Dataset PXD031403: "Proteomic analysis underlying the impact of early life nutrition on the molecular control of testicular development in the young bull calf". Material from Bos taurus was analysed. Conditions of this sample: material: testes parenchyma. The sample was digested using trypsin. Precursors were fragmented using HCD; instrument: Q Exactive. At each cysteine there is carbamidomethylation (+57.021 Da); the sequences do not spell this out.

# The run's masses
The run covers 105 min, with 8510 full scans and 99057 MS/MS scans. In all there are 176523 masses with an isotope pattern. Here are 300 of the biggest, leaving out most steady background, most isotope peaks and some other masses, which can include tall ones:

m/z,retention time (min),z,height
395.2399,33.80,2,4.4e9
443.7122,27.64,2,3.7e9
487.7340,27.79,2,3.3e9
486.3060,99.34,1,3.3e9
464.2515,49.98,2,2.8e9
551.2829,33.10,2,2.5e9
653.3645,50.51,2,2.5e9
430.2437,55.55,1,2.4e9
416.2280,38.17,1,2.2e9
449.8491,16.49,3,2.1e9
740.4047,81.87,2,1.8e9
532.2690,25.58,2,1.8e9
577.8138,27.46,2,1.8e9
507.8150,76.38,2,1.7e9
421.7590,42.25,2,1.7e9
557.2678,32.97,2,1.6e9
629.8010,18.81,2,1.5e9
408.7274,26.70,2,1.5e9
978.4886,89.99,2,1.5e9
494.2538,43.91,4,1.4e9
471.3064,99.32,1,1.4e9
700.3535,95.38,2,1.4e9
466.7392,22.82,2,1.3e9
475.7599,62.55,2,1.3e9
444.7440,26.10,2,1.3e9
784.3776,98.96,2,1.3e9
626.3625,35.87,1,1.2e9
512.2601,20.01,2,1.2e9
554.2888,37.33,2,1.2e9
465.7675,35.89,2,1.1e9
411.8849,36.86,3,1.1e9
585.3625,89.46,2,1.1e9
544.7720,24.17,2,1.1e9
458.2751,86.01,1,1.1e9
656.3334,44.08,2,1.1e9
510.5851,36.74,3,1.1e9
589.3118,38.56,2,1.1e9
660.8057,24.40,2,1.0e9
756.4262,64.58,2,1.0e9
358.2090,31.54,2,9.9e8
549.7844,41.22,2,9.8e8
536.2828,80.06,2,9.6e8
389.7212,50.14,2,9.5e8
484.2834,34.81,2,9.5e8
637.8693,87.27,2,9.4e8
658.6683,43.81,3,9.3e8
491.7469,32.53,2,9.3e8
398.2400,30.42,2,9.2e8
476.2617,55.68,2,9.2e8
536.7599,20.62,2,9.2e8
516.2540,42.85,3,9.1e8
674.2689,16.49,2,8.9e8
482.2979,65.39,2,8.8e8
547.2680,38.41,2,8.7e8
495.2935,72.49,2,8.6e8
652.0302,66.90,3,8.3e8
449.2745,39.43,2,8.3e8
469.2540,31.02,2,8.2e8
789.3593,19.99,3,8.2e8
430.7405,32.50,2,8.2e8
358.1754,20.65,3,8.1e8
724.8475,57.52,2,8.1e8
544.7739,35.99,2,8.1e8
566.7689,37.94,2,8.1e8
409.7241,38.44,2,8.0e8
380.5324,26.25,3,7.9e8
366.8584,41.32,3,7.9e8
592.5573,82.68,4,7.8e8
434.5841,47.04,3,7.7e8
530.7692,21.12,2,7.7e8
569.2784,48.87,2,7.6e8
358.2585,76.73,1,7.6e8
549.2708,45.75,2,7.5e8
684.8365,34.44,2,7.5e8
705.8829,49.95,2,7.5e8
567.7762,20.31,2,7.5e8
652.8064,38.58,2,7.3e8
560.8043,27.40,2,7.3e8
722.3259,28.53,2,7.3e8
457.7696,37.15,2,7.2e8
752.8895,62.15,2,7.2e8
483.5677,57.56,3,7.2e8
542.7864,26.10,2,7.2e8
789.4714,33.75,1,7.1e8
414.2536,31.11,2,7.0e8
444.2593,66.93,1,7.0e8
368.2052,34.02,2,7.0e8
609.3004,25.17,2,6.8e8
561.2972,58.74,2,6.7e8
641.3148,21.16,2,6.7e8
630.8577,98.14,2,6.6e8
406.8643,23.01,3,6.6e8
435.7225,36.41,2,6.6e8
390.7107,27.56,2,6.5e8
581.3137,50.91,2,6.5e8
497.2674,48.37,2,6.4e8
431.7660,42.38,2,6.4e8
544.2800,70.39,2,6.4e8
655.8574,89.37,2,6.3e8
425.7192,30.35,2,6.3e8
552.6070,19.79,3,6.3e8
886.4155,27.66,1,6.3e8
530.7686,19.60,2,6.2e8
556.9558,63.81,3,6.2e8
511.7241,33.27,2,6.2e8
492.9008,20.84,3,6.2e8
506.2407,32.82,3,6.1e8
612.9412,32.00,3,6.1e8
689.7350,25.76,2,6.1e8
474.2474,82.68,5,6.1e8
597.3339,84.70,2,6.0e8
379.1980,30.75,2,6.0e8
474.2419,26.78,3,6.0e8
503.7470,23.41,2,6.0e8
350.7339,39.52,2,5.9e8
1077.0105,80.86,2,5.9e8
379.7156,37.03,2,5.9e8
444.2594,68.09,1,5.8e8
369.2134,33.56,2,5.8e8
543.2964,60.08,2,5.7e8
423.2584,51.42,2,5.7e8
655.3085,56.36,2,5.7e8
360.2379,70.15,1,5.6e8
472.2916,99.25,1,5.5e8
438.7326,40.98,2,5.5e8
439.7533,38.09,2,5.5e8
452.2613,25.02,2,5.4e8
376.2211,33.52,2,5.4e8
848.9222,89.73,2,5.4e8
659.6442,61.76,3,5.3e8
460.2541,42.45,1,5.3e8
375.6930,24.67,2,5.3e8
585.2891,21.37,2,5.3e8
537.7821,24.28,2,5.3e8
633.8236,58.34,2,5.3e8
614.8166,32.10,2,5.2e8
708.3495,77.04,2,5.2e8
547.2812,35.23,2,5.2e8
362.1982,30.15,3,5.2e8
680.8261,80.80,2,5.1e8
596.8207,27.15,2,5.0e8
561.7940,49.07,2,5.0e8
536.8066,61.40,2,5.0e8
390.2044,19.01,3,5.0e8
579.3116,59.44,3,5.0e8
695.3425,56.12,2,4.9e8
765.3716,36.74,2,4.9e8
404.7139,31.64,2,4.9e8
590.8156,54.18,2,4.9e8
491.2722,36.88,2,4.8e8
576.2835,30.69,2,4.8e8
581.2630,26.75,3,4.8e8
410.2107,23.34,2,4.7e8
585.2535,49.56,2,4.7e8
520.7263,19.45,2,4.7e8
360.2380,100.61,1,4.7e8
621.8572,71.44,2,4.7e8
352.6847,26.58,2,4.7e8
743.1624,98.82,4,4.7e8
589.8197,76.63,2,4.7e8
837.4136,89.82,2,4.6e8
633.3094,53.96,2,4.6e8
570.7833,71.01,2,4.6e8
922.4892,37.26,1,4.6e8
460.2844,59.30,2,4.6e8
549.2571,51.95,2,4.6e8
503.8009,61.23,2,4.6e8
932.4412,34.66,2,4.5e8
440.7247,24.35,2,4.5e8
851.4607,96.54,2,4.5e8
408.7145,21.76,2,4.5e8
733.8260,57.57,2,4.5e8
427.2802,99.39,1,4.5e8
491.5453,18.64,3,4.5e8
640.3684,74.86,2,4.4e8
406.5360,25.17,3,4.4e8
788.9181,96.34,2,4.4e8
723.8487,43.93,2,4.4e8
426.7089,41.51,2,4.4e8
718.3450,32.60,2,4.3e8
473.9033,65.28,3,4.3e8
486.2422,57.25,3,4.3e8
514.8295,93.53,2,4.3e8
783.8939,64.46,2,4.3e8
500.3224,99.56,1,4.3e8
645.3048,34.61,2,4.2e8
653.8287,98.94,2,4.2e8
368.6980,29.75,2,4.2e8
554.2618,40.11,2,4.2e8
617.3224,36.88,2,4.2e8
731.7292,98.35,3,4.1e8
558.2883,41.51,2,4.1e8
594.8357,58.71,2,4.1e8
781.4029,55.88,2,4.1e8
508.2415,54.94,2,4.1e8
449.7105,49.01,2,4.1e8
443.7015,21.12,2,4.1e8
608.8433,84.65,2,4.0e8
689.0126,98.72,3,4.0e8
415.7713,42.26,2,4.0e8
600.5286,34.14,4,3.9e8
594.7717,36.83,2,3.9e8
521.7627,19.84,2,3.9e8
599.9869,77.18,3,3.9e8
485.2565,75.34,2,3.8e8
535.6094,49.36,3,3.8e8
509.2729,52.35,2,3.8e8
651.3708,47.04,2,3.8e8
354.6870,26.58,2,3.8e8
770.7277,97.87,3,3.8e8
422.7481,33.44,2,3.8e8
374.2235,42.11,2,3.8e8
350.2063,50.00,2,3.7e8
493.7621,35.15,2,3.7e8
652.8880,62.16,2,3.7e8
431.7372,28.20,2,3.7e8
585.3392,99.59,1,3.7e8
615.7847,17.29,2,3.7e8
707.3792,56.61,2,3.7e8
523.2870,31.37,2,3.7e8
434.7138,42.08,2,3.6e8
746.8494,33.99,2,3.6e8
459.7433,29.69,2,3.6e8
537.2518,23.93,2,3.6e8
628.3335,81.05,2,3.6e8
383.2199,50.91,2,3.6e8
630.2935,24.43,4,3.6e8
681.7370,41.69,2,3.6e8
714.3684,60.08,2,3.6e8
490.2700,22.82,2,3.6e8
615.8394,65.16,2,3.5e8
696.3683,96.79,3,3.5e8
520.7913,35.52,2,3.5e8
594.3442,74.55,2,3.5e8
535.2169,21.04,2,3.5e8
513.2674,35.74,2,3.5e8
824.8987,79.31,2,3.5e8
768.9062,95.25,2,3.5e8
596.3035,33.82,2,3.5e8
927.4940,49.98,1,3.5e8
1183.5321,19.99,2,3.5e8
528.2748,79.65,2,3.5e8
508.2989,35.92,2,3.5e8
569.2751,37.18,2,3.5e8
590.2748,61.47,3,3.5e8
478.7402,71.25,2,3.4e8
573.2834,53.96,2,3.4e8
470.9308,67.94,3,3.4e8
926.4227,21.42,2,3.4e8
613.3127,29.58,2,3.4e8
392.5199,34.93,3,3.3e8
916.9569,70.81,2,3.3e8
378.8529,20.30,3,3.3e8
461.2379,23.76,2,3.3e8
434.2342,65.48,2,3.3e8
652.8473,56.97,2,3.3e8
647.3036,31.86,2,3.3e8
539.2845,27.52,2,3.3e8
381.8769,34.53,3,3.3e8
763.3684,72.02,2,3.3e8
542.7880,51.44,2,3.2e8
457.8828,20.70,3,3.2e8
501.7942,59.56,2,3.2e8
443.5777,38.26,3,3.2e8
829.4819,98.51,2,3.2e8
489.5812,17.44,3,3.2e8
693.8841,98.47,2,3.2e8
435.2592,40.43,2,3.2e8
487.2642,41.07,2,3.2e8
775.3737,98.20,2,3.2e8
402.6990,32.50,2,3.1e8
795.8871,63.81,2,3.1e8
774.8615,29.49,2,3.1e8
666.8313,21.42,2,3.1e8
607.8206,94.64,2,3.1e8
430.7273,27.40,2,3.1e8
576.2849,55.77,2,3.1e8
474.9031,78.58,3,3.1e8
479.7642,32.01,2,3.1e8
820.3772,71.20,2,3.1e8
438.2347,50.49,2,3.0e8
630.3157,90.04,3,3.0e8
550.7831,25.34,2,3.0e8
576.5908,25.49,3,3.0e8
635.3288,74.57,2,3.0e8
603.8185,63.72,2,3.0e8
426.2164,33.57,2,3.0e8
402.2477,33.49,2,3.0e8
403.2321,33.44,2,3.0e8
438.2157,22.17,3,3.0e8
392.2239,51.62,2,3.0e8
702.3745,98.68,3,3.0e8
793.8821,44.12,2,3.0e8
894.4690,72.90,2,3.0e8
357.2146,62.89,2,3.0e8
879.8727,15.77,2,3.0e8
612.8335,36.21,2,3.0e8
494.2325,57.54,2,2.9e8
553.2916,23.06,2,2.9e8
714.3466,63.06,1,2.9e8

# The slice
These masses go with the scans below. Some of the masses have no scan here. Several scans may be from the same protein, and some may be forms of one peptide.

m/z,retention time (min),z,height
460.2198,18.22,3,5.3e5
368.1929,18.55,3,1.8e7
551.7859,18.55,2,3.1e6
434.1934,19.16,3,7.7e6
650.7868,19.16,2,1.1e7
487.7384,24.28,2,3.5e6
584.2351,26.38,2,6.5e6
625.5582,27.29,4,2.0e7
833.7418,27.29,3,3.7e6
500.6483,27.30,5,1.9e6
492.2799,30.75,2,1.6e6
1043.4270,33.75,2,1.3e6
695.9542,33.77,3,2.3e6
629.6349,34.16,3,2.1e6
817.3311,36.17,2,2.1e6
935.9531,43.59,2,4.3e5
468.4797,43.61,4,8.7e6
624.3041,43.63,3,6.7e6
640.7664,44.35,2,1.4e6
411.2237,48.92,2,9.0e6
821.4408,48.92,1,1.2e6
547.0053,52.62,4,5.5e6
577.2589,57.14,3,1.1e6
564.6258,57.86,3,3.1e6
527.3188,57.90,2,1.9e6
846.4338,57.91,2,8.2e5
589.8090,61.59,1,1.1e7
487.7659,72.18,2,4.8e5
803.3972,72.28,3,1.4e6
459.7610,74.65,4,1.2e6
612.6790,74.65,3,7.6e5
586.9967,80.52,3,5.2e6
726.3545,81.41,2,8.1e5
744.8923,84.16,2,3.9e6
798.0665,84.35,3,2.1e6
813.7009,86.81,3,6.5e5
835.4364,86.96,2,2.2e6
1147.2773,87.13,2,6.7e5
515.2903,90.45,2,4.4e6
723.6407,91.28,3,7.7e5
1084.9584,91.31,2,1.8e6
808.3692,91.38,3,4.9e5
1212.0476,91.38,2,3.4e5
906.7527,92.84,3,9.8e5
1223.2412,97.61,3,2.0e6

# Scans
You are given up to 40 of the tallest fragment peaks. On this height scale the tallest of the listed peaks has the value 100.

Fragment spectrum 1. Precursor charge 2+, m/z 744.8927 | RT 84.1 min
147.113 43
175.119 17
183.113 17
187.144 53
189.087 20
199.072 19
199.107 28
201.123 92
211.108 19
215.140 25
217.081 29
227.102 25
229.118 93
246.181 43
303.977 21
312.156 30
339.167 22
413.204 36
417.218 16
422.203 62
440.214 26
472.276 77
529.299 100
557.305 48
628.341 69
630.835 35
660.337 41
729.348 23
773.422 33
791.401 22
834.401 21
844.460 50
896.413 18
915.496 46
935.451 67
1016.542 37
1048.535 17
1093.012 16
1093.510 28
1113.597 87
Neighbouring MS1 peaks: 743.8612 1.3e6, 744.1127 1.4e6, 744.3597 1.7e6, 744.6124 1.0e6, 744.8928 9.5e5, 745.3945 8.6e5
Top hit: EVFPTAALMPGVEK
Probability correct: 0.98
Protein: Pseudouridine 5'-phosphatase (PUDP, A0AAA9S7Z9)
Marked peaks:
y1: 147.11
PT internal: 199.11
a2: 201.12
b2-H2O: 211.11
b2: 229.12
y5: 529.30
y11++: 557.31
y12++: 630.84
y6: 660.34
y7: 773.42
y8: 844.46
y9: 915.50
y10: 1016.54
y11: 1113.60

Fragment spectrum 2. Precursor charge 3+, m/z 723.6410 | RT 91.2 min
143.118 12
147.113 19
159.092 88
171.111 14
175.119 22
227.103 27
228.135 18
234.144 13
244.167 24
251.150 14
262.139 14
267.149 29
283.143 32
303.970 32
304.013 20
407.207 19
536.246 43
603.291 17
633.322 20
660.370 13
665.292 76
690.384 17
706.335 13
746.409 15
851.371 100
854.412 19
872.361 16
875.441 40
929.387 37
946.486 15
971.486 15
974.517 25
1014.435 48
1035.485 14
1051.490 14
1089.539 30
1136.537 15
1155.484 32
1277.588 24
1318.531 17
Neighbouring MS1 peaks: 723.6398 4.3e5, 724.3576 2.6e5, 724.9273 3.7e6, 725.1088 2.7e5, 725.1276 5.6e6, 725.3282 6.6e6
Top hit: APWMEQEGPEYWEEMTR
Probability correct: 0.99
Protein: Ig-like domain-containing protein (BoLA, F1MZQ5)
Marked peaks:
imm W: 159.09
y1: 175.12
PE internal: 227.10
y3: 407.21
y4: 536.25
y5: 665.29
y6: 851.37
b7: 872.36
b8: 929.39
y7: 1014.44
b10: 1155.48
b11: 1318.53
Likely interfering peptide: VAGMDVELTVEER/2 at m/z 724.36, with b2 171.11, b3 228.14, y5 633.32, y6 746.41, y7 875.44, y8 974.52, y9 1089.54

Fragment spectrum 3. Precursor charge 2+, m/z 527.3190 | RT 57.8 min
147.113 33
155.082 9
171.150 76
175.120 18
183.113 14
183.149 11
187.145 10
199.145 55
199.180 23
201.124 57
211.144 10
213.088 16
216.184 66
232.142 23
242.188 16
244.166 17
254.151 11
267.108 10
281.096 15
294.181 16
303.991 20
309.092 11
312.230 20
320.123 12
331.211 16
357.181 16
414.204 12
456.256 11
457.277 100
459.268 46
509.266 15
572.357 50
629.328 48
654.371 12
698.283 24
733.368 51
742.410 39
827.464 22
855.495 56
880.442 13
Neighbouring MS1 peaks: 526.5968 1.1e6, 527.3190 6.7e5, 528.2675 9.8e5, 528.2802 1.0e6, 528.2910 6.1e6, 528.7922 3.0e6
Top hit: VVLLGDPGVGK
Probability correct: 0.99
Protein: GTP-binding protein (REM1, Q29RP3)
Marked peaks:
y1: 147.11
a2: 171.15
b2: 199.15
PGV internal: 254.15
b3: 312.23
y5: 457.28
y7: 629.33
y8: 742.41
y9: 855.50

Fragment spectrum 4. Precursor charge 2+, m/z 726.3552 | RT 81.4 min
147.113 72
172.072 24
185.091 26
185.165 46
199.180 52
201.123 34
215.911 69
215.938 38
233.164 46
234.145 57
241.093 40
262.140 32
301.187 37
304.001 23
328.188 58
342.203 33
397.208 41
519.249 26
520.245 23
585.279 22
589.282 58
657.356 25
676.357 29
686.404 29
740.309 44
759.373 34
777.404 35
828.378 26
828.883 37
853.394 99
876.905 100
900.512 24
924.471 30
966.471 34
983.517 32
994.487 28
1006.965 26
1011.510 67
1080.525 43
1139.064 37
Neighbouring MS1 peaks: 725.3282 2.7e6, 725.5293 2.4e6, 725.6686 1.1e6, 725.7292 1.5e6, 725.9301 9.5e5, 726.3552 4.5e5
Top hit: NGSLNIIDDFESK
Probability correct: 0.99
Protein: WAS/WASL interacting protein family member 3 (WIPF3, A0A3Q1MM77)
Marked peaks:
y1: 147.11
b2: 172.07
y2: 234.15
b3-H2O: 241.09
IID internal: 342.20
y6: 740.31
y7: 853.39
y8: 966.47
y9: 1080.53

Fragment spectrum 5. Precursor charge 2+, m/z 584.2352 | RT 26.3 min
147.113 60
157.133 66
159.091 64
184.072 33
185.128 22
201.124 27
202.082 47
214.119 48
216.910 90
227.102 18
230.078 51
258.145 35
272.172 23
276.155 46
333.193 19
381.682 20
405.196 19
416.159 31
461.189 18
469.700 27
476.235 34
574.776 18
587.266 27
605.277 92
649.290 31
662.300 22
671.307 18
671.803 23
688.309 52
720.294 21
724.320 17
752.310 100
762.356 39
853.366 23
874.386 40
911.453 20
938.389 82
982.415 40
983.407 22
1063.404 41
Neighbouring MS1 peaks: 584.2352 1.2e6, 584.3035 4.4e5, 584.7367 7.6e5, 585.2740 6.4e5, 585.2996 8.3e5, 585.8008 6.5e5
Top hit: NDWM(ox)EAEEK
Probability correct: 0.99
Protein: L-caldesmon (Q8HYY3)
Marked peaks:
y1: 147.11
imm W: 159.09
a2: 202.08
b2: 230.08
y2-H2O: 258.15
y2: 276.16
y3: 405.20
b3: 416.16
y7-NH3++: 461.19
y7++: 469.70
y4: 476.24
y5-H2O: 587.27
y5: 605.28
y6: 752.31
y7: 938.39

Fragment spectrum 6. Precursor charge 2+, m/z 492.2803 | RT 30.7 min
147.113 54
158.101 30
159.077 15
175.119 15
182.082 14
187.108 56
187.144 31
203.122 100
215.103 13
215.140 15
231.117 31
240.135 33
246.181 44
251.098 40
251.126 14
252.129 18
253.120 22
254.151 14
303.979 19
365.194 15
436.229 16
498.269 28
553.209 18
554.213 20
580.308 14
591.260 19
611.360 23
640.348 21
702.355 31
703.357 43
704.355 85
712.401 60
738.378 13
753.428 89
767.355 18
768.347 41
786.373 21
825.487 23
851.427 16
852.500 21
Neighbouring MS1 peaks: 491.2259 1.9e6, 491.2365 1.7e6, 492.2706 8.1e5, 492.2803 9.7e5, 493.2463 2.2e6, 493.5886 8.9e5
Top hit: GTLTIHDVK
Probability correct: 0.99
Protein: Basement membrane-specific heparan sulfate proteoglycan core protein (HSPG2, A0AAA9TDR0)
Marked peaks:
y1: 147.11
b2: 159.08
y2: 246.18
b3-H2O: 254.15
y4: 498.27
y5: 611.36
y6: 712.40
b7: 738.38
y7: 825.49

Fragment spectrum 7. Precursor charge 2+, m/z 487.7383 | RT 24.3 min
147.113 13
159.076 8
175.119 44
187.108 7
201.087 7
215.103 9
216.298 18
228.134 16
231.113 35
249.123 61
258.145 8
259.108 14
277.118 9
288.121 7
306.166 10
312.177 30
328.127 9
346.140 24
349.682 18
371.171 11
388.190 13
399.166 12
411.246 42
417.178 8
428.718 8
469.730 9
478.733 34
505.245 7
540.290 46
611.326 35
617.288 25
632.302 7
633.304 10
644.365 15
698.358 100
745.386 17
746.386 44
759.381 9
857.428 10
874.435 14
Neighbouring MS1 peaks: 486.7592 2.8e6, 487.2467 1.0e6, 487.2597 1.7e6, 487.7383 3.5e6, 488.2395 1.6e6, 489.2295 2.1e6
Top hit: EFSAEVHR
Probability correct: 0.99
Protein: Large ribosomal subunit protein uL18 (RPL5, Q58DW5)
Marked peaks:
SA internal: 159.08
y1: 175.12
AE internal: 201.09
a2: 249.12
b2-H2O: 259.11
b2: 277.12
SAE internal: 288.12
y5++: 306.17
y2: 312.18
b3-H2O: 346.14
y6++: 349.68
y3: 411.25
b4-H2O: 417.18
parent-H2O++: 478.73
y4: 540.29
y5: 611.33
y6: 698.36

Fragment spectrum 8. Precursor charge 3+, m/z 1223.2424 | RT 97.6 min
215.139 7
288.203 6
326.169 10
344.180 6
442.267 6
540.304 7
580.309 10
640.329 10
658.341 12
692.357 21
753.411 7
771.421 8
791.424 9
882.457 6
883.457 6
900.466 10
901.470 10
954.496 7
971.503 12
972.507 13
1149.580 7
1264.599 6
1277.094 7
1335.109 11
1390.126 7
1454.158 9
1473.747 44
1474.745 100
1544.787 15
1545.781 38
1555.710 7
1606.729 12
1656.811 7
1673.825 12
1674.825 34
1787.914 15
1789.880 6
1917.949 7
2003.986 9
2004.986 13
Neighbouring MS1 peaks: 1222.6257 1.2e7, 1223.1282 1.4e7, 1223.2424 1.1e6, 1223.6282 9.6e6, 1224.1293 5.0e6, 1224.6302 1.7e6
Top hit: EITLTWQQDGEDLTQDMELVETRPSGDGTFQK
Probability correct: 0.60
Protein: Ig-like domain-containing protein (BoLA, F1MZQ5), if the peptide is right
Marked peaks:
a2: 215.14
b3-H2O: 326.17
b3: 344.18
b5-H2O: 540.30
y5: 580.31
y23++: 1277.09
y25-NH3++: 1390.13
y26-NH3++: 1454.16
y27++: 1555.71

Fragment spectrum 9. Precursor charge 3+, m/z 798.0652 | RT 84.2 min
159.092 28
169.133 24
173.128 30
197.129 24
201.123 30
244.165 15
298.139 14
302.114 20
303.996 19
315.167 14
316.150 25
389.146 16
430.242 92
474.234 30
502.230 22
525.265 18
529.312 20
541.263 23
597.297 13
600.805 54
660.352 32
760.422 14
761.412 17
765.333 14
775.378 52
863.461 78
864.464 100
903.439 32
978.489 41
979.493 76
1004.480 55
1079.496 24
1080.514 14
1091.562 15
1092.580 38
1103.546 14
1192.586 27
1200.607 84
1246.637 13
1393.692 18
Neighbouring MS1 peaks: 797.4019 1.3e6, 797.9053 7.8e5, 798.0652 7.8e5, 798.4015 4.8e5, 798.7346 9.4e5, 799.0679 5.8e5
Top hit: LSDSAYQSINIPVTQDMVPSAR
Probability correct: 0.99
Protein: Complement C5 (C5, F1MY85)
Marked peaks:
PV-CO internal: 169.13
a2: 173.13
PV internal: 197.13
b2: 201.12
b3-H2O: 298.14
SIN internal: 315.17
b3: 316.15
y4: 430.24
y5: 529.31
PVTQD internal: 541.26
y11++: 600.81
y6: 660.35
b7: 765.33
y7: 775.38
y8: 903.44
y9: 1004.48
b10: 1079.50
y10: 1103.55
b11: 1192.59
y11: 1200.61

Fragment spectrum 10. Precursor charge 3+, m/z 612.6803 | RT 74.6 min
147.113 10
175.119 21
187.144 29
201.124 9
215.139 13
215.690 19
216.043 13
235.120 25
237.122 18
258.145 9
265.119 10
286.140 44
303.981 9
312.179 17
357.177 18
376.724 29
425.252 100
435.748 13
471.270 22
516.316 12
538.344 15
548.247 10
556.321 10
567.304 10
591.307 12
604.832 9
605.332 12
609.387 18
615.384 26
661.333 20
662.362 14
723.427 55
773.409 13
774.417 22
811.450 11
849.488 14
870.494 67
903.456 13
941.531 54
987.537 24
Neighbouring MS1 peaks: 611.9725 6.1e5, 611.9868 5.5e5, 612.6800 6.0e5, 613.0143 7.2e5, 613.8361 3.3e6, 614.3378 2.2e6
Top hit: TLSLSKLEDPHVDIIR
Probability correct: 0.90
Protein: TMEM43 protein (TMEM43, A6QQR5)
Marked peaks:
y1: 175.12
a2: 187.14
b2: 215.14
y6++: 376.72
y7++: 425.25
y4: 516.32
y5: 615.38
y14++: 811.45
y7: 849.49
b9: 987.54
Likely interfering peptide: RFDEILEASDGIM(ox)VAR/3 at m/z 613.31, with b4 548.25, b5 661.33, y6 662.36, b6 774.42, b7 903.46

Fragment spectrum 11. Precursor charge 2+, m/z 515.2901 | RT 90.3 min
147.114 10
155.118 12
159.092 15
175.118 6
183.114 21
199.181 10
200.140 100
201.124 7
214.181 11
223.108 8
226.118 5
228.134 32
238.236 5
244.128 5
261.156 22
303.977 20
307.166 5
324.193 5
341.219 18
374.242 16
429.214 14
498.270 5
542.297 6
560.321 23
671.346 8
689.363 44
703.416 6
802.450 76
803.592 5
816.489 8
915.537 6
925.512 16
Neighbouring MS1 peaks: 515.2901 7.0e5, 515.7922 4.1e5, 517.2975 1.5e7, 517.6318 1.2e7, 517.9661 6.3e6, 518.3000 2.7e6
Top hit: NLLEWLNK
Probability correct: 0.99
Protein: Carboxymethylenebutenolidase homolog (CMBL, F1N2I5)
Marked peaks:
y1: 147.11
imm W: 159.09
a2: 200.14
b2: 228.13
y2-NH3: 244.13
y2: 261.16
b3-NH3: 324.19
b3: 341.22
y3: 374.24
LEW internal: 429.21
LLEW internal: 542.30
y4: 560.32
y5-H2O: 671.35
y5: 689.36
y6: 802.45
y7: 915.54

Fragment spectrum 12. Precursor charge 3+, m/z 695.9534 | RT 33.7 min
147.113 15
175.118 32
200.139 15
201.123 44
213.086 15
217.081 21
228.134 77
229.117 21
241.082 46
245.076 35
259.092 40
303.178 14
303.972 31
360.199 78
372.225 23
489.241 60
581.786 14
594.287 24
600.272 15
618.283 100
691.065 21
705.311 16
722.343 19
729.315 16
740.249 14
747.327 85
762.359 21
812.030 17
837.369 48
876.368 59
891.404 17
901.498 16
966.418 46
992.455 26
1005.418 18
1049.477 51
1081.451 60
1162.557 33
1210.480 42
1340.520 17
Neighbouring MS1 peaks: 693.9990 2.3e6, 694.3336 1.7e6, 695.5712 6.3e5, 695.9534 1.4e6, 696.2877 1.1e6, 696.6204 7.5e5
Top hit: DLIHDQDEDEEEEEGQR
Probability correct: 0.99
Protein: NSFL1 cofactor p47 (NSFL1C, Q3SZC4)
Marked peaks:
y1: 175.12
a2: 201.12
DE-CO internal: 217.08
b2: 229.12
EE-H2O internal: 241.08
DE internal: 245.08
EE internal: 259.09
y2: 303.18
y3: 360.20
y4: 489.24
b5: 594.29
y5-H2O: 600.27
y5: 618.28
b6-NH3: 705.31
b6: 722.34
y6-H2O: 729.32
y6: 747.33
b7: 837.37
y7: 876.37
b8: 966.42
y8: 1005.42
b9: 1081.45
b10: 1210.48
Likely interfering peptide: LNLGTETDSSPQK/2 at m/z 695.35, with y1 147.11, b2 228.13, y3 372.23, y7 762.36, y8 891.40, y9 992.46, y10 1049.48, y11 1162.56

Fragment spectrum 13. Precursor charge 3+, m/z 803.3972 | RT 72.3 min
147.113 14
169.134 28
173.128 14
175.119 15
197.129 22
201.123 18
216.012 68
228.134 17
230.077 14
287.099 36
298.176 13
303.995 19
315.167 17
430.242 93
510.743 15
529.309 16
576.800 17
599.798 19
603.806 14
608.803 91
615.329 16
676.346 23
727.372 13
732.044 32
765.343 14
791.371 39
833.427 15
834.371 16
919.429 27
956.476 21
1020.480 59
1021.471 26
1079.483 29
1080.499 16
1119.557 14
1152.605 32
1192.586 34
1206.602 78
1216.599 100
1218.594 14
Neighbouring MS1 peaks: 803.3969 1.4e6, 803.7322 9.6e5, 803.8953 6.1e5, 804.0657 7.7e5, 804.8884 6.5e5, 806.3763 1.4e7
Against scan 9, the neutral mass is about 16.00 Da heavier. Shared peaks include that scan's b2, b7, b11, y4 and y5. Moved by the same mass: scan 9's y6 to 676.35, y7 to 791.37, y8 to 919.43, y9 to 1020.48, y10 to 1119.56.
Top hit: LSDSAYQSINIPVTQDM(ox)VPSAR
Probability correct: 0.99
Protein: Complement C5 (C5, F1MY85)
Marked peaks:
PV-CO internal: 169.13
a2: 173.13
y1: 175.12
PV internal: 197.13
b2: 201.12
IN internal: 228.13
PVT internal: 298.18
SIN internal: 315.17
y4: 430.24
y9++: 510.74
y5: 529.31
y11-H2O++: 599.80
y11++: 608.80
y6: 676.35
y7-CH4SO: 727.37
b7: 765.34
y7: 791.37
b8-H2O: 834.37
y8: 919.43
y9-CH4SO: 956.48
y9: 1020.48
y10: 1119.56
y11-CH4SO: 1152.61
b11: 1192.59
y11: 1216.60

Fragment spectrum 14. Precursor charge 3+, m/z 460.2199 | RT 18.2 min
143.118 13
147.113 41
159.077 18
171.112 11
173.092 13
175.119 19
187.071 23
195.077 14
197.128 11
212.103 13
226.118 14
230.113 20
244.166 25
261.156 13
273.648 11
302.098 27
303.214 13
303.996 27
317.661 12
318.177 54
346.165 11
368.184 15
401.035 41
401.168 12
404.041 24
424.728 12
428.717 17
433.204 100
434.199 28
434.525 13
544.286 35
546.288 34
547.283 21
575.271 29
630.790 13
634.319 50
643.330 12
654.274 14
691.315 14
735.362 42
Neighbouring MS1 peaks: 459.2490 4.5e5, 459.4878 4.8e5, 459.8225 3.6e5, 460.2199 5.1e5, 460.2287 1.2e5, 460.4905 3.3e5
Top hit: TQDADLTSEDRK
Probability correct: 0.99
Protein: HAUS augmin like complex subunit 4 (HAUS4, E1BKA4)
Marked peaks:
y1: 147.11
b2-H2O: 212.10
b2: 230.11
DAD internal: 302.10
y2: 303.21
y5++: 317.66
y6++: 368.18
y7++: 424.73
y4: 547.28
y10++: 575.27
y11-NH3++: 630.79
y5: 634.32
y6: 735.36

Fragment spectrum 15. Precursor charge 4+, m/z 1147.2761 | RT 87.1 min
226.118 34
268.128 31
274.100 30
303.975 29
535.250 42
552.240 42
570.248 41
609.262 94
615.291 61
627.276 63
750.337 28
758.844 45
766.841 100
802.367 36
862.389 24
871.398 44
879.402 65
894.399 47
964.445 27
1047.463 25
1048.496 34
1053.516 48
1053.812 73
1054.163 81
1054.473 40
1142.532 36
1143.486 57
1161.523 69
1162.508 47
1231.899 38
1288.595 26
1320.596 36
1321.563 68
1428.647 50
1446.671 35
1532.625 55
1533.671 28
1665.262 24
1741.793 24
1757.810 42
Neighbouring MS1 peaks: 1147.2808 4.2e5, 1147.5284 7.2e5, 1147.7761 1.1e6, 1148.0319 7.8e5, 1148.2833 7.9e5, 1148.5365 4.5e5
Top hit: none found

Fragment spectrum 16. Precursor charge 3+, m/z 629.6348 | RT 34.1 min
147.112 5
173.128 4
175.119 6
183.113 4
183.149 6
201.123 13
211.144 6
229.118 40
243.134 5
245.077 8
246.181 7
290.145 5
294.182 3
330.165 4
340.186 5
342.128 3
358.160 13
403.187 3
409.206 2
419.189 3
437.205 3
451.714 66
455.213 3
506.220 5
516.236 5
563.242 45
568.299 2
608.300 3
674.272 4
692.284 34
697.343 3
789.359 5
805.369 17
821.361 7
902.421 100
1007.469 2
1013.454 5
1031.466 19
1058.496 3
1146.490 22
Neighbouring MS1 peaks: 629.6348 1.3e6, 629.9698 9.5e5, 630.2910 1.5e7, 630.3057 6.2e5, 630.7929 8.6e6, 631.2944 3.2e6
Top hit: LGLM(ox)RDDTIHENDDVK
Probability correct: 0.60
Protein: Cytochrome b-c1 complex subunit 7 (UQCRB, P00129), if the peptide is right
Marked peaks:
y1: 147.11
y2: 246.18
parent-CH4SO+++: 608.30
b12-H2O++: 697.34
b14++: 821.36
Likely interfering peptide: IDEPLEGSEDR/2 at m/z 630.29, with y1 175.12, b2 229.12, y2 290.15, b3 358.16, y3 419.19, b4 455.21, y4 506.22, y5 563.24, b5 568.30, y6 692.28, y7 805.37, y8 902.42, y9 1031.47, y10 1146.49

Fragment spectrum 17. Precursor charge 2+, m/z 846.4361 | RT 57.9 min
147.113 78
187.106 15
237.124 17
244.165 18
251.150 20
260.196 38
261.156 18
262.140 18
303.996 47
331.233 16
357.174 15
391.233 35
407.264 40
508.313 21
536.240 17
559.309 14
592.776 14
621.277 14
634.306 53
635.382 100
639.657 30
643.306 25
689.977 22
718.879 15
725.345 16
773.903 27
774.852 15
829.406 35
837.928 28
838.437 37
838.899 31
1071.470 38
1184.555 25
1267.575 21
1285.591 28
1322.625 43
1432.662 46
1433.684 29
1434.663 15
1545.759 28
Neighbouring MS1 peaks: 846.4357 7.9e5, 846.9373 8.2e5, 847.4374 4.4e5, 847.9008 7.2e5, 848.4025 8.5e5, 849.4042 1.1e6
Top hit: AGEAAAERDAEITFIK
Probability correct: 0.90
Protein: Complement C5 (C5, F1MY85)
Marked peaks:
y1: 147.11
y2: 260.20
y3: 407.26
y4: 508.31
b11++: 536.24
b12++: 592.78
b13-H2O++: 634.31
b13++: 643.31
parent-NH3++: 837.93
parent-NH3++ isotope: 838.44
b11: 1071.47
b12: 1184.56
b13-H2O: 1267.58
b13: 1285.59
b14: 1432.66
b15: 1545.76

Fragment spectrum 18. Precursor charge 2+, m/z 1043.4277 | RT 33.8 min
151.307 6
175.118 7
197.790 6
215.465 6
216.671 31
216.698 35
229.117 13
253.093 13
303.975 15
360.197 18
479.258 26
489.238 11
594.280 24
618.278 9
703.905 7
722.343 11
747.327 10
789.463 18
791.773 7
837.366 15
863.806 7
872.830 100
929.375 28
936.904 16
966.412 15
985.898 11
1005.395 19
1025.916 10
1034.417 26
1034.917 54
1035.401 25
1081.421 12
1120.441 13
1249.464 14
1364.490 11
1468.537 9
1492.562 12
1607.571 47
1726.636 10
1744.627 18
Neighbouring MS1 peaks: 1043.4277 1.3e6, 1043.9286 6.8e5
Same neutral mass as scan 12, at another charge and at about the same time. Recurring here: scan 12's b6, b7, b8, y1, y3, y4, y5 and y6.
Top hit: DLIHDQDEDEEEEEGQR
Probability correct: 0.99
Protein: NSFL1 cofactor p47 (NSFL1C, Q3SZC4)
Marked peaks:
y1: 175.12
b2: 229.12
HD internal: 253.09
y3: 360.20
b4: 479.26
y4: 489.24
b5: 594.28
y5: 618.28
b6: 722.34
y6: 747.33
b7: 837.37
y14-H2O++: 863.81
y14++: 872.83
y15++: 929.38
b8: 966.41
y16++: 985.90
y8: 1005.40
parent-H2O++: 1034.42
parent-NH3++: 1034.92
b9: 1081.42
y9: 1120.44
y10: 1249.46
y11: 1364.49
b12: 1468.54
y12: 1492.56
y13: 1607.57
b14: 1726.64
y14: 1744.63

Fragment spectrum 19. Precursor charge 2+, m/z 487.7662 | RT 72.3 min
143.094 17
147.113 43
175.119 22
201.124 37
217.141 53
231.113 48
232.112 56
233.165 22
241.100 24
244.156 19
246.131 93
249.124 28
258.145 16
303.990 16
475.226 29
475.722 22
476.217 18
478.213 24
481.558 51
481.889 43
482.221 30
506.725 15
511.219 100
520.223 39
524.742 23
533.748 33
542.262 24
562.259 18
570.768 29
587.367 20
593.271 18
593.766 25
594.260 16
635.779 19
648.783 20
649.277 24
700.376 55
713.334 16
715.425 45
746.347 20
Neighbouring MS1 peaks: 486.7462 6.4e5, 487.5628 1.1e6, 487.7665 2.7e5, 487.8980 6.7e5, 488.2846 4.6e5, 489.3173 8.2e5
Top hit: CVQWLLR
Probability correct: 0.90
Protein: Ig-like domain-containing protein (BoLA, F1MZQ5)
Marked peaks:
y1: 175.12
a2: 232.11
y4: 587.37
y5: 715.43

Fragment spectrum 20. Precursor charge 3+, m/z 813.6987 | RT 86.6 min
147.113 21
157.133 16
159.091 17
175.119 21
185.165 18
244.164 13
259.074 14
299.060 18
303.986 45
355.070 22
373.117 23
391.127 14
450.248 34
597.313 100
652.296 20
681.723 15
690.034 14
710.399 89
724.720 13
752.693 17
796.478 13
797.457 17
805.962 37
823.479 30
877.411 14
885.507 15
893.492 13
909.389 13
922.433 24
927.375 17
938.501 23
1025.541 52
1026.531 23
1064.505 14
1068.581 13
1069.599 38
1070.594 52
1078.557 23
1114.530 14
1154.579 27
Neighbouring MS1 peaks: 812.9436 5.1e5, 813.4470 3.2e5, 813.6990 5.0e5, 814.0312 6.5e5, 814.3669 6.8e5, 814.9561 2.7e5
Top hit: EM(ox)NPPDNIDNEESDIIFFQR
Probability correct: 0.99
Protein: Interleukin-18 (IL18, Q9TU73)
Marked peaks:
y1: 175.12
b2-H2O: 259.07
b3-H2O: 373.12
b3: 391.13
y3: 450.25
y4: 597.31
PPDNID internal: 652.30
y5: 710.40
y6: 823.48
b8: 927.38
y7: 938.50
y8: 1025.54
y9: 1154.58

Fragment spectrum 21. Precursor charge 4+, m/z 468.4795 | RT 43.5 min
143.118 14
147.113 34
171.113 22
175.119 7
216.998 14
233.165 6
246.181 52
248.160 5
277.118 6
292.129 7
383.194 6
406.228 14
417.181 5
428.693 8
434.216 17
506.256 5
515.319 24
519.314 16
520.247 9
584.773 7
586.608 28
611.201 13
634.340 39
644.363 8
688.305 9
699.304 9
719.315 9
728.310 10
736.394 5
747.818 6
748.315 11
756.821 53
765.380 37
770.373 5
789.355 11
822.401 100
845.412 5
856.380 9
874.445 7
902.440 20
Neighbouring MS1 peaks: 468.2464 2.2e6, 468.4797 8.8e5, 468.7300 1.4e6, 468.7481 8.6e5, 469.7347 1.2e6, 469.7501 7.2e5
Top hit: LGLMRDDTIHENDDVK
Probability correct: 0.90
Protein: Cytochrome b-c1 complex subunit 7 (UQCRB, P00129)
Marked peaks:
a2: 143.12
y1: 147.11
b2: 171.11
y2: 246.18
y7++: 428.69
y15+++: 586.61
y6: 719.32
y7: 856.38
a8: 874.45
b8: 902.44
Likely interfering peptide: LGMDISATK/2 at m/z 468.25, with y2 248.16, y4 406.23, b4 417.18, y5 519.31, y6 634.34, y7 765.38, y8 822.40

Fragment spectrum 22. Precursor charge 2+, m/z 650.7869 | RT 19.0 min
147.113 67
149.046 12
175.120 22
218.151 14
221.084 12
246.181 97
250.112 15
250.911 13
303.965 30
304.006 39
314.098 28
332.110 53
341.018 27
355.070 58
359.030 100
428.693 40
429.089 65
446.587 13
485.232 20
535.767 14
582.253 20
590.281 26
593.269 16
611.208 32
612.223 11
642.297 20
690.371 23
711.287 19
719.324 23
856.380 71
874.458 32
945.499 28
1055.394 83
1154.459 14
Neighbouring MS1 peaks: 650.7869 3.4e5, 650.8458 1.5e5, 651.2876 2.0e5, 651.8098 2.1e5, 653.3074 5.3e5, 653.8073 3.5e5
Relative to scan 21, this peptide measures about 570.33 Da lighter. The peaks in common include scan 21's y1, y2, y6, y7 and y7++. Moved by the same mass: scan 21's b8 to 332.11 (b3 here).
Top hit: DDTIHENDDVK
Probability correct: 0.99
Protein: Cytochrome b-c1 complex subunit 7 (UQCRB, P00129)
Marked peaks:
y1: 147.11
y2: 246.18
b3-H2O: 314.10
b3: 332.11
y7++: 428.69
y8++: 485.23
y9++: 535.77
b5: 582.25
y5: 590.28
y10++: 593.27
b6: 711.29
y6: 719.32
y7: 856.38
b9: 1055.39
b10: 1154.46

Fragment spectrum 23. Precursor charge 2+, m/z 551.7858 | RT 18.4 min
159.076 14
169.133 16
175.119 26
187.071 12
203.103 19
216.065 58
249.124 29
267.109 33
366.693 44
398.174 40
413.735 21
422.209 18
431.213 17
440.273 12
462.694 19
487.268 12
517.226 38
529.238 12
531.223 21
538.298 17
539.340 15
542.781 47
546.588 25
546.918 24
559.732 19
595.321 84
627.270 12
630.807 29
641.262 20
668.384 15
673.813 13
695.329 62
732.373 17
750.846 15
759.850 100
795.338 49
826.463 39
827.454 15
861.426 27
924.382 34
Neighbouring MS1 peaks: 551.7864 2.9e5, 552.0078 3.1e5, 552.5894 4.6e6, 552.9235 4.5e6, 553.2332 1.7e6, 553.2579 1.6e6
Against scan 7, the neutral mass is about 128.10 Da heavier. Moved by the same mass, divided by the ion's charge: that scan's y2 to 440.27 (y3 here), y3 to 539.34 (y4 here), y4 to 668.38 (y5 here), y6 to 826.46 (y7 here), y6++ to 413.74 (y7++ here).
Top hit: EFSAEVHRK
Probability correct: 0.99
Protein: Large ribosomal subunit protein uL18 (RPL5, Q58DW5)
Marked peaks:
a2: 249.12
y7++: 413.74
y3: 440.27
y8++: 487.27
y4: 539.34
parent-H2O++: 542.78
y5: 668.38
y7: 826.46

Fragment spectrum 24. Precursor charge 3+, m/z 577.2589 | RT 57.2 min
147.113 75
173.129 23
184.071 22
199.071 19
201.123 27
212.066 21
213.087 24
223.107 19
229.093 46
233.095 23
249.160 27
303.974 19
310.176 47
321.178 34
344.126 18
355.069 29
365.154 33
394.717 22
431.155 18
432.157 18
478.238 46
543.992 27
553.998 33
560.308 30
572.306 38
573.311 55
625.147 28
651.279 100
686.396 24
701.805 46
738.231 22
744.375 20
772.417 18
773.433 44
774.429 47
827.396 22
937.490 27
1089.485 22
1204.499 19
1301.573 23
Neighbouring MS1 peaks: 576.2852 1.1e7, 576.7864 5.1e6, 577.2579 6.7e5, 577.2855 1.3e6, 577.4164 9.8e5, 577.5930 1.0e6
Top hit: NNVTPDMMEEMYKK
Probability correct: 0.98
Protein: Large ribosomal subunit protein uL18 (RPL5, Q58DW5)
Marked peaks:
y1: 147.11
b2-NH3: 212.07
b2: 229.09
PDM internal: 344.13
y10++: 651.28
y11++: 701.81
y6: 827.40
y8: 1089.49
y9: 1204.50
y10: 1301.57

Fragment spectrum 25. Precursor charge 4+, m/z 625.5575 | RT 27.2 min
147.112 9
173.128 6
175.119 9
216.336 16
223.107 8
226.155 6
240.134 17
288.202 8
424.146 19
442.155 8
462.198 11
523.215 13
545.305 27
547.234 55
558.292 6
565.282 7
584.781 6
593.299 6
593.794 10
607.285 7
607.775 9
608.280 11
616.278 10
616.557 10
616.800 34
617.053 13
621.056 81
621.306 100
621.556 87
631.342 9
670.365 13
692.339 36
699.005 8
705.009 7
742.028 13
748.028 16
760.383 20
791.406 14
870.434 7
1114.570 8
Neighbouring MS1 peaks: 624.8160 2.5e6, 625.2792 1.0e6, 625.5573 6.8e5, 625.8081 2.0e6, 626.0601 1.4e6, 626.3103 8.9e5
Top hit: EKEEEEEEKPKPGSIEENQLK
Probability correct: 0.90
Protein: L-caldesmon (Q8HYY3)
Marked peaks:
y1: 147.11
b2-H2O: 240.13
y20++++: 593.30
parent-H2O++++: 621.06
parent-NH3++++: 621.31
parent-NH3++++ isotope: 621.56
y5: 631.34
y12++: 670.37
y18+++: 705.01
y19+++: 748.03
y6: 760.38
y10: 1114.57

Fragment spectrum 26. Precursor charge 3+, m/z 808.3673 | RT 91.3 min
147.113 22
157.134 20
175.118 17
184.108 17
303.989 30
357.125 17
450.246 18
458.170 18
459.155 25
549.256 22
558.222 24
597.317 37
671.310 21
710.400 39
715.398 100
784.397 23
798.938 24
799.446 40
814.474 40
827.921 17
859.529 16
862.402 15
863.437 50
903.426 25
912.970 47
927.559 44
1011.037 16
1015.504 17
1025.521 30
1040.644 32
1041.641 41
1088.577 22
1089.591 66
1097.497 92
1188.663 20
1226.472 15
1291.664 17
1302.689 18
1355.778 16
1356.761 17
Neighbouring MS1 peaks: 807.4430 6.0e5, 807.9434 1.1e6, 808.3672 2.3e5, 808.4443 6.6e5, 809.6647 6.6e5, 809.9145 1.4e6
Against scan 20, this peptide measures about 15.99 Da lighter. The peaks in common include that scan's y1, y3, y4 and y5.
Top hit: EMNPPDNIDNEESDIIFFQR
Probability correct: 0.90
Protein: Interleukin-18 (IL18, Q9TU73)
Marked peaks:
y1: 175.12
b3-H2O: 357.13
y3: 450.25
y4: 597.32
y5: 710.40

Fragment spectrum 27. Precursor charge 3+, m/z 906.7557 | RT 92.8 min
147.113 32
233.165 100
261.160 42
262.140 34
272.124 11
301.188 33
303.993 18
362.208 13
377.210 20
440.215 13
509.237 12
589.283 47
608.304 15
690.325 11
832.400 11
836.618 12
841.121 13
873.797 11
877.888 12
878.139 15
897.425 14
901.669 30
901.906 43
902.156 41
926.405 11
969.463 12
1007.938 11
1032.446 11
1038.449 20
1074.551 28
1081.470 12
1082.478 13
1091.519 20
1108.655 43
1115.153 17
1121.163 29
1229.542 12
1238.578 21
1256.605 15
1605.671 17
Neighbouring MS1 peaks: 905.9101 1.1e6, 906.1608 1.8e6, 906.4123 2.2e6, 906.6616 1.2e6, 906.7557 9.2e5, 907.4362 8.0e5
Top hit: FINNTLYFVAENDEDLESDHFGK as its M+1 isotope
Probability correct: 0.70
Other contenders: FINN(deam)TLYFVAENDEDLESDHFGK [0.10]; FIN(deam)NTLYFVAENDEDLESDHFGK [0.05]
Protein: Interleukin-18 (IL18, Q9TU73)
Marked peaks, assuming the first:
y1: 147.11
a2: 233.17
b2: 261.16
y6: 690.33
y16++: 926.41
y17++: 1007.94
y14: 1605.67

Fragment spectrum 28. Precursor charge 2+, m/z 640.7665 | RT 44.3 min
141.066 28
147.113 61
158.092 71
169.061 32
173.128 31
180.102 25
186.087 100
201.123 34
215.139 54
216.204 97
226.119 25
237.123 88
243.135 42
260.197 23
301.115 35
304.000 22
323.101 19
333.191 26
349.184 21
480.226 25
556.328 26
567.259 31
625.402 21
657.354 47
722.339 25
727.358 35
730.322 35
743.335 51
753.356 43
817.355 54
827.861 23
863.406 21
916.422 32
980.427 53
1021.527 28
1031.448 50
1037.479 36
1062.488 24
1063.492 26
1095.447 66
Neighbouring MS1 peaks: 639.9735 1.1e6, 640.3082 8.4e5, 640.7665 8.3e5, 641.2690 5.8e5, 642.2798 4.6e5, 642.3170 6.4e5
Top hit: NADYSYSM(ox)WK
Probability correct: 0.99
Protein: Complement C5 (C5, F1MY85)
Marked peaks:
y1: 147.11
a2: 158.09
b2-NH3: 169.06
b2: 186.09
b3: 301.12
y2: 333.19
y3: 480.23
y4: 567.26
y5: 730.32
y6-CH4SO: 753.36
y6: 817.36
y7-CH4SO: 916.42
y7: 980.43
y8-CH4SO: 1031.45
y8: 1095.45

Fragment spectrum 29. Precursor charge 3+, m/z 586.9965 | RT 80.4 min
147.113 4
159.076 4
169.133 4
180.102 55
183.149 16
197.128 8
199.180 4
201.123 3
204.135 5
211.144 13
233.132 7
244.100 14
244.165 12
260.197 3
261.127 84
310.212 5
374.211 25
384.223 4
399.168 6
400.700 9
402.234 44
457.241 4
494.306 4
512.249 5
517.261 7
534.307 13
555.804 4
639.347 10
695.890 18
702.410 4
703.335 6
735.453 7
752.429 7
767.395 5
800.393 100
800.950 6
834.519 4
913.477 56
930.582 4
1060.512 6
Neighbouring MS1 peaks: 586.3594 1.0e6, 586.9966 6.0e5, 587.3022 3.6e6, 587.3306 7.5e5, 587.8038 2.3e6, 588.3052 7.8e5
Top hit: SAPLIADQEVLQHLPK
Probability correct: 0.90
Protein: Neutral cholesterol ester hydrolase 1 (NCEH1, Q1JQE6)
Marked peaks:
y1: 147.11
b2: 159.08
y2: 244.17
y4: 494.31
y14+++: 534.31
y11++: 639.35
y12++: 695.89
y6: 735.45
y13++: 752.43
y14++: 800.95
y7: 834.52
Likely interfering peptide: IM(ox)LPWDPTGK/2 at m/z 587.30, with y2 204.14, b2 261.13, b3 374.21, y4 402.23, y5 517.26, y6 703.34, y7 800.39, y8 913.48, y9 1060.51

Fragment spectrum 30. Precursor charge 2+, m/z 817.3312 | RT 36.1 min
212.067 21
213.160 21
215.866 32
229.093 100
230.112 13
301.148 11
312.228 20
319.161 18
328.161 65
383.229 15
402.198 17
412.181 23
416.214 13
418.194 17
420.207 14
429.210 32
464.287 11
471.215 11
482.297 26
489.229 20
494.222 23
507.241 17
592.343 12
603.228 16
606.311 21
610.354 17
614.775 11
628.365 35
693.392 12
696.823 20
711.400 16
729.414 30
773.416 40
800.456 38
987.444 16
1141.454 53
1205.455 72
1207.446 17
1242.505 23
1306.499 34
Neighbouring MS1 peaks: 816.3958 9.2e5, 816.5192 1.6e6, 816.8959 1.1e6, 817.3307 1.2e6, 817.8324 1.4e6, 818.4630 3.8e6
Top hit: NNVTPDMM(ox)EEM(ox)YK
Probability correct: 0.35
Other contenders: NNVTPDM(ox)MEEM(ox)YK [0.35]; NNVTPDM(ox)M(ox)EEMYK [0.20]
Protein: Large ribosomal subunit protein uL18 (RPL5, Q58DW5)
Marked peaks, assuming the first:
b2-NH3: 212.07
b2: 229.09
b3: 328.16
b4-NH3: 412.18
b4: 429.21
y9++: 603.23
y9-CH4SO: 1141.45
y9: 1205.46
y10-CH4SO: 1242.51
y10: 1306.50

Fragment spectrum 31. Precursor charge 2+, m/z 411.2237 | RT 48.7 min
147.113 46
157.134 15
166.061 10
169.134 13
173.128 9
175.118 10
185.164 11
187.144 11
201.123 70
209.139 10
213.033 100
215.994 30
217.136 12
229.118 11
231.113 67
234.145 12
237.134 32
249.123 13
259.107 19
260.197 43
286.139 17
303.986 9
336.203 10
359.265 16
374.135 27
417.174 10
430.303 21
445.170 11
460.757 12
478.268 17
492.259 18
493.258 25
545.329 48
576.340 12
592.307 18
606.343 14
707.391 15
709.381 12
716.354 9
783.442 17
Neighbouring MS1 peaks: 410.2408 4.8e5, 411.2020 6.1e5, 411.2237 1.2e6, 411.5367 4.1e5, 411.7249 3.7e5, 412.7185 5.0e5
Top hit: EFDAVLK
Probability correct: 0.99
Protein: Carboxymethylenebutenolidase homolog (CMBL, F1N2I5)
Marked peaks:
y1: 147.11
a2: 249.12
b2-H2O: 259.11
y2: 260.20
DAV internal: 286.14
y3: 359.27
b3-H2O: 374.14
y4: 430.30
b4-H2O: 445.17
y5: 545.33

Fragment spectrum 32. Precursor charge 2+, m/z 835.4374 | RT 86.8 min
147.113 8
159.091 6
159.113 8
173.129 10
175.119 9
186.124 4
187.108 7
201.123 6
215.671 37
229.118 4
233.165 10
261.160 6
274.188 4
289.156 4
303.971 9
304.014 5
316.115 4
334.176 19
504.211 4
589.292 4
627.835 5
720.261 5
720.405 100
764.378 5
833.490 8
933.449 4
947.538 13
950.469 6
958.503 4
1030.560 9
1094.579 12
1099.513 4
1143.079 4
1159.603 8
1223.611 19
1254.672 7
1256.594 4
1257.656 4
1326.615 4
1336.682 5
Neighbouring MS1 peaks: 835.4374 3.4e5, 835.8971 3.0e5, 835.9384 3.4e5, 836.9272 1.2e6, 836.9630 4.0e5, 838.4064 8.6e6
Top hit: SVFLEM(ox)NIPYSVVR
Probability correct: 0.99
Protein: Complement C5 (C5, F1MY85)
Marked peaks:
a2: 159.11
y1: 175.12
b2: 187.11
FL-CO internal: 233.17
FL internal: 261.16
y2: 274.19
b3: 334.18
LEM(ox)N internal: 504.21
y6: 720.41
y7: 833.49
b8-NH3: 933.45
y8: 947.54
b8: 950.47
y9: 1094.58
y10: 1223.61

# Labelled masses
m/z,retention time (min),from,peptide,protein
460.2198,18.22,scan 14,TQDADLTSEDRK,HAUS4
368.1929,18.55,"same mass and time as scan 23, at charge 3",EFSAEVHRK,RPL5
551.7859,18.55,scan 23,EFSAEVHRK,RPL5
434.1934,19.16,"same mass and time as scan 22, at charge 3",DDTIHENDDVK,UQCRB
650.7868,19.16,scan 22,DDTIHENDDVK,UQCRB
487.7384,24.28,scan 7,EFSAEVHR,RPL5
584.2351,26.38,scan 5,NDWM(ox)EAEEK,L-caldesmon (Q8HYY3)
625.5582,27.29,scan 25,EKEEEEEEKPKPGSIEENQLK,L-caldesmon (Q8HYY3)
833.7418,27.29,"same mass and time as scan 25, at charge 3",EKEEEEEEKPKPGSIEENQLK,L-caldesmon (Q8HYY3)
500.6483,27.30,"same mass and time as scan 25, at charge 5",EKEEEEEEKPKPGSIEENQLK,L-caldesmon (Q8HYY3)
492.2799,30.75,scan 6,GTLTIHDVK,HSPG2
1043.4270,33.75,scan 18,DLIHDQDEDEEEEEGQR,NSFL1C
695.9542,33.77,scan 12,DLIHDQDEDEEEEEGQR,NSFL1C
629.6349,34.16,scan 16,LGLM(ox)RDDTIHENDDVK (uncertain),"UQCRB, if the peptide is right"
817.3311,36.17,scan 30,NNVTPDMM(ox)EEM(ox)YK (site uncertain),RPL5
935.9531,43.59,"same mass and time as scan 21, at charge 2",LGLMRDDTIHENDDVK,UQCRB
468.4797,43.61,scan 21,LGLMRDDTIHENDDVK,UQCRB
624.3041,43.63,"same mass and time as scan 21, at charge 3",LGLMRDDTIHENDDVK,UQCRB
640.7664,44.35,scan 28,NADYSYSM(ox)WK,Complement C5 (F1MY85)
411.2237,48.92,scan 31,EFDAVLK,CMBL
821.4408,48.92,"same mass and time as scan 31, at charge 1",EFDAVLK,CMBL
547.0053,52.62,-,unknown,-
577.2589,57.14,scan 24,NNVTPDMMEEMYKK,RPL5
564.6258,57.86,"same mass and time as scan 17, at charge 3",AGEAAAERDAEITFIK,Complement C5 (F1MY85)
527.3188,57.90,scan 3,VVLLGDPGVGK,REM1
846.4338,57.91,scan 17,AGEAAAERDAEITFIK,Complement C5 (F1MY85)
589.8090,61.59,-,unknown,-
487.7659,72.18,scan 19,CVQWLLR,BoLA
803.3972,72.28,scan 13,LSDSAYQSINIPVTQDM(ox)VPSAR,Complement C5 (F1MY85)
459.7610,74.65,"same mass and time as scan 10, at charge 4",TLSLSKLEDPHVDIIR,TMEM43
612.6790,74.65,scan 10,TLSLSKLEDPHVDIIR,TMEM43
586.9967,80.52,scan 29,SAPLIADQEVLQHLPK,NCEH1
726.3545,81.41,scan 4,NGSLNIIDDFESK,WIPF3
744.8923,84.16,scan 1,EVFPTAALMPGVEK,PUDP
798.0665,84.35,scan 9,LSDSAYQSINIPVTQDMVPSAR,Complement C5 (F1MY85)
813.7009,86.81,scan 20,EM(ox)NPPDNIDNEESDIIFFQR,IL18
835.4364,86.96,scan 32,SVFLEM(ox)NIPYSVVR,Complement C5 (F1MY85)
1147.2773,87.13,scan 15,unknown,-
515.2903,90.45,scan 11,NLLEWLNK,CMBL
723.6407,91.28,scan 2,APWMEQEGPEYWEEMTR,BoLA
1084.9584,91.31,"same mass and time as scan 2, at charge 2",APWMEQEGPEYWEEMTR,BoLA
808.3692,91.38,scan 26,EMNPPDNIDNEESDIIFFQR,IL18
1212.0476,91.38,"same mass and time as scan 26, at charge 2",EMNPPDNIDNEESDIIFFQR,IL18
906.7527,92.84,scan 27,FINNTLYFVAENDEDLESDHFGK as its M+1 isotope (uncertain),IL18
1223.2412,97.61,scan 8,EITLTWQQDGEDLTQDMELVETRPSGDGTFQK (uncertain),"BoLA, if the peptide is right"

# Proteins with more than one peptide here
- Scans 2 and 19: 2 peptides of Ig-like domain-containing protein (BoLA, F1MZQ5). These scans cover residues 70-86 and 185-191 of its 360 residues. Scan 8 may belong here too.
- Scans 5 and 25: 2 peptides of L-caldesmon (Q8HYY3). These scans cover residues 175-183 and 189-209 of its 535 residues.
- Scans 7, 23, 24 and 30: 4 peptides of Large ribosomal subunit protein uL18 (RPL5, Q58DW5). These scans cover residues 189-197 and 229-242 of its 297 residues.
- Scans 9, 13, 17, 28 and 32: 4 peptides of Complement C5 (C5, F1MY85). These scans cover residues 518-539, 822-835, 1061-1070 and 1585-1600 of its 1677 residues.
- Scans 11 and 31: 2 peptides of Carboxymethylenebutenolidase homolog (CMBL, F1N2I5). These scans cover residues 109-115 and 236-243 of its 245 residues.
- Scans 20, 26 and 27: 2 peptides of Interleukin-18 (IL18, Q9TU73). These scans cover residues 18-40 and 121-140 of its 193 residues.
- Scans 21 and 22: 2 peptides of Cytochrome b-c1 complex subunit 7 (UQCRB, P00129). These scans cover residues 30-45 of its 111 residues. Scan 16 may belong here too.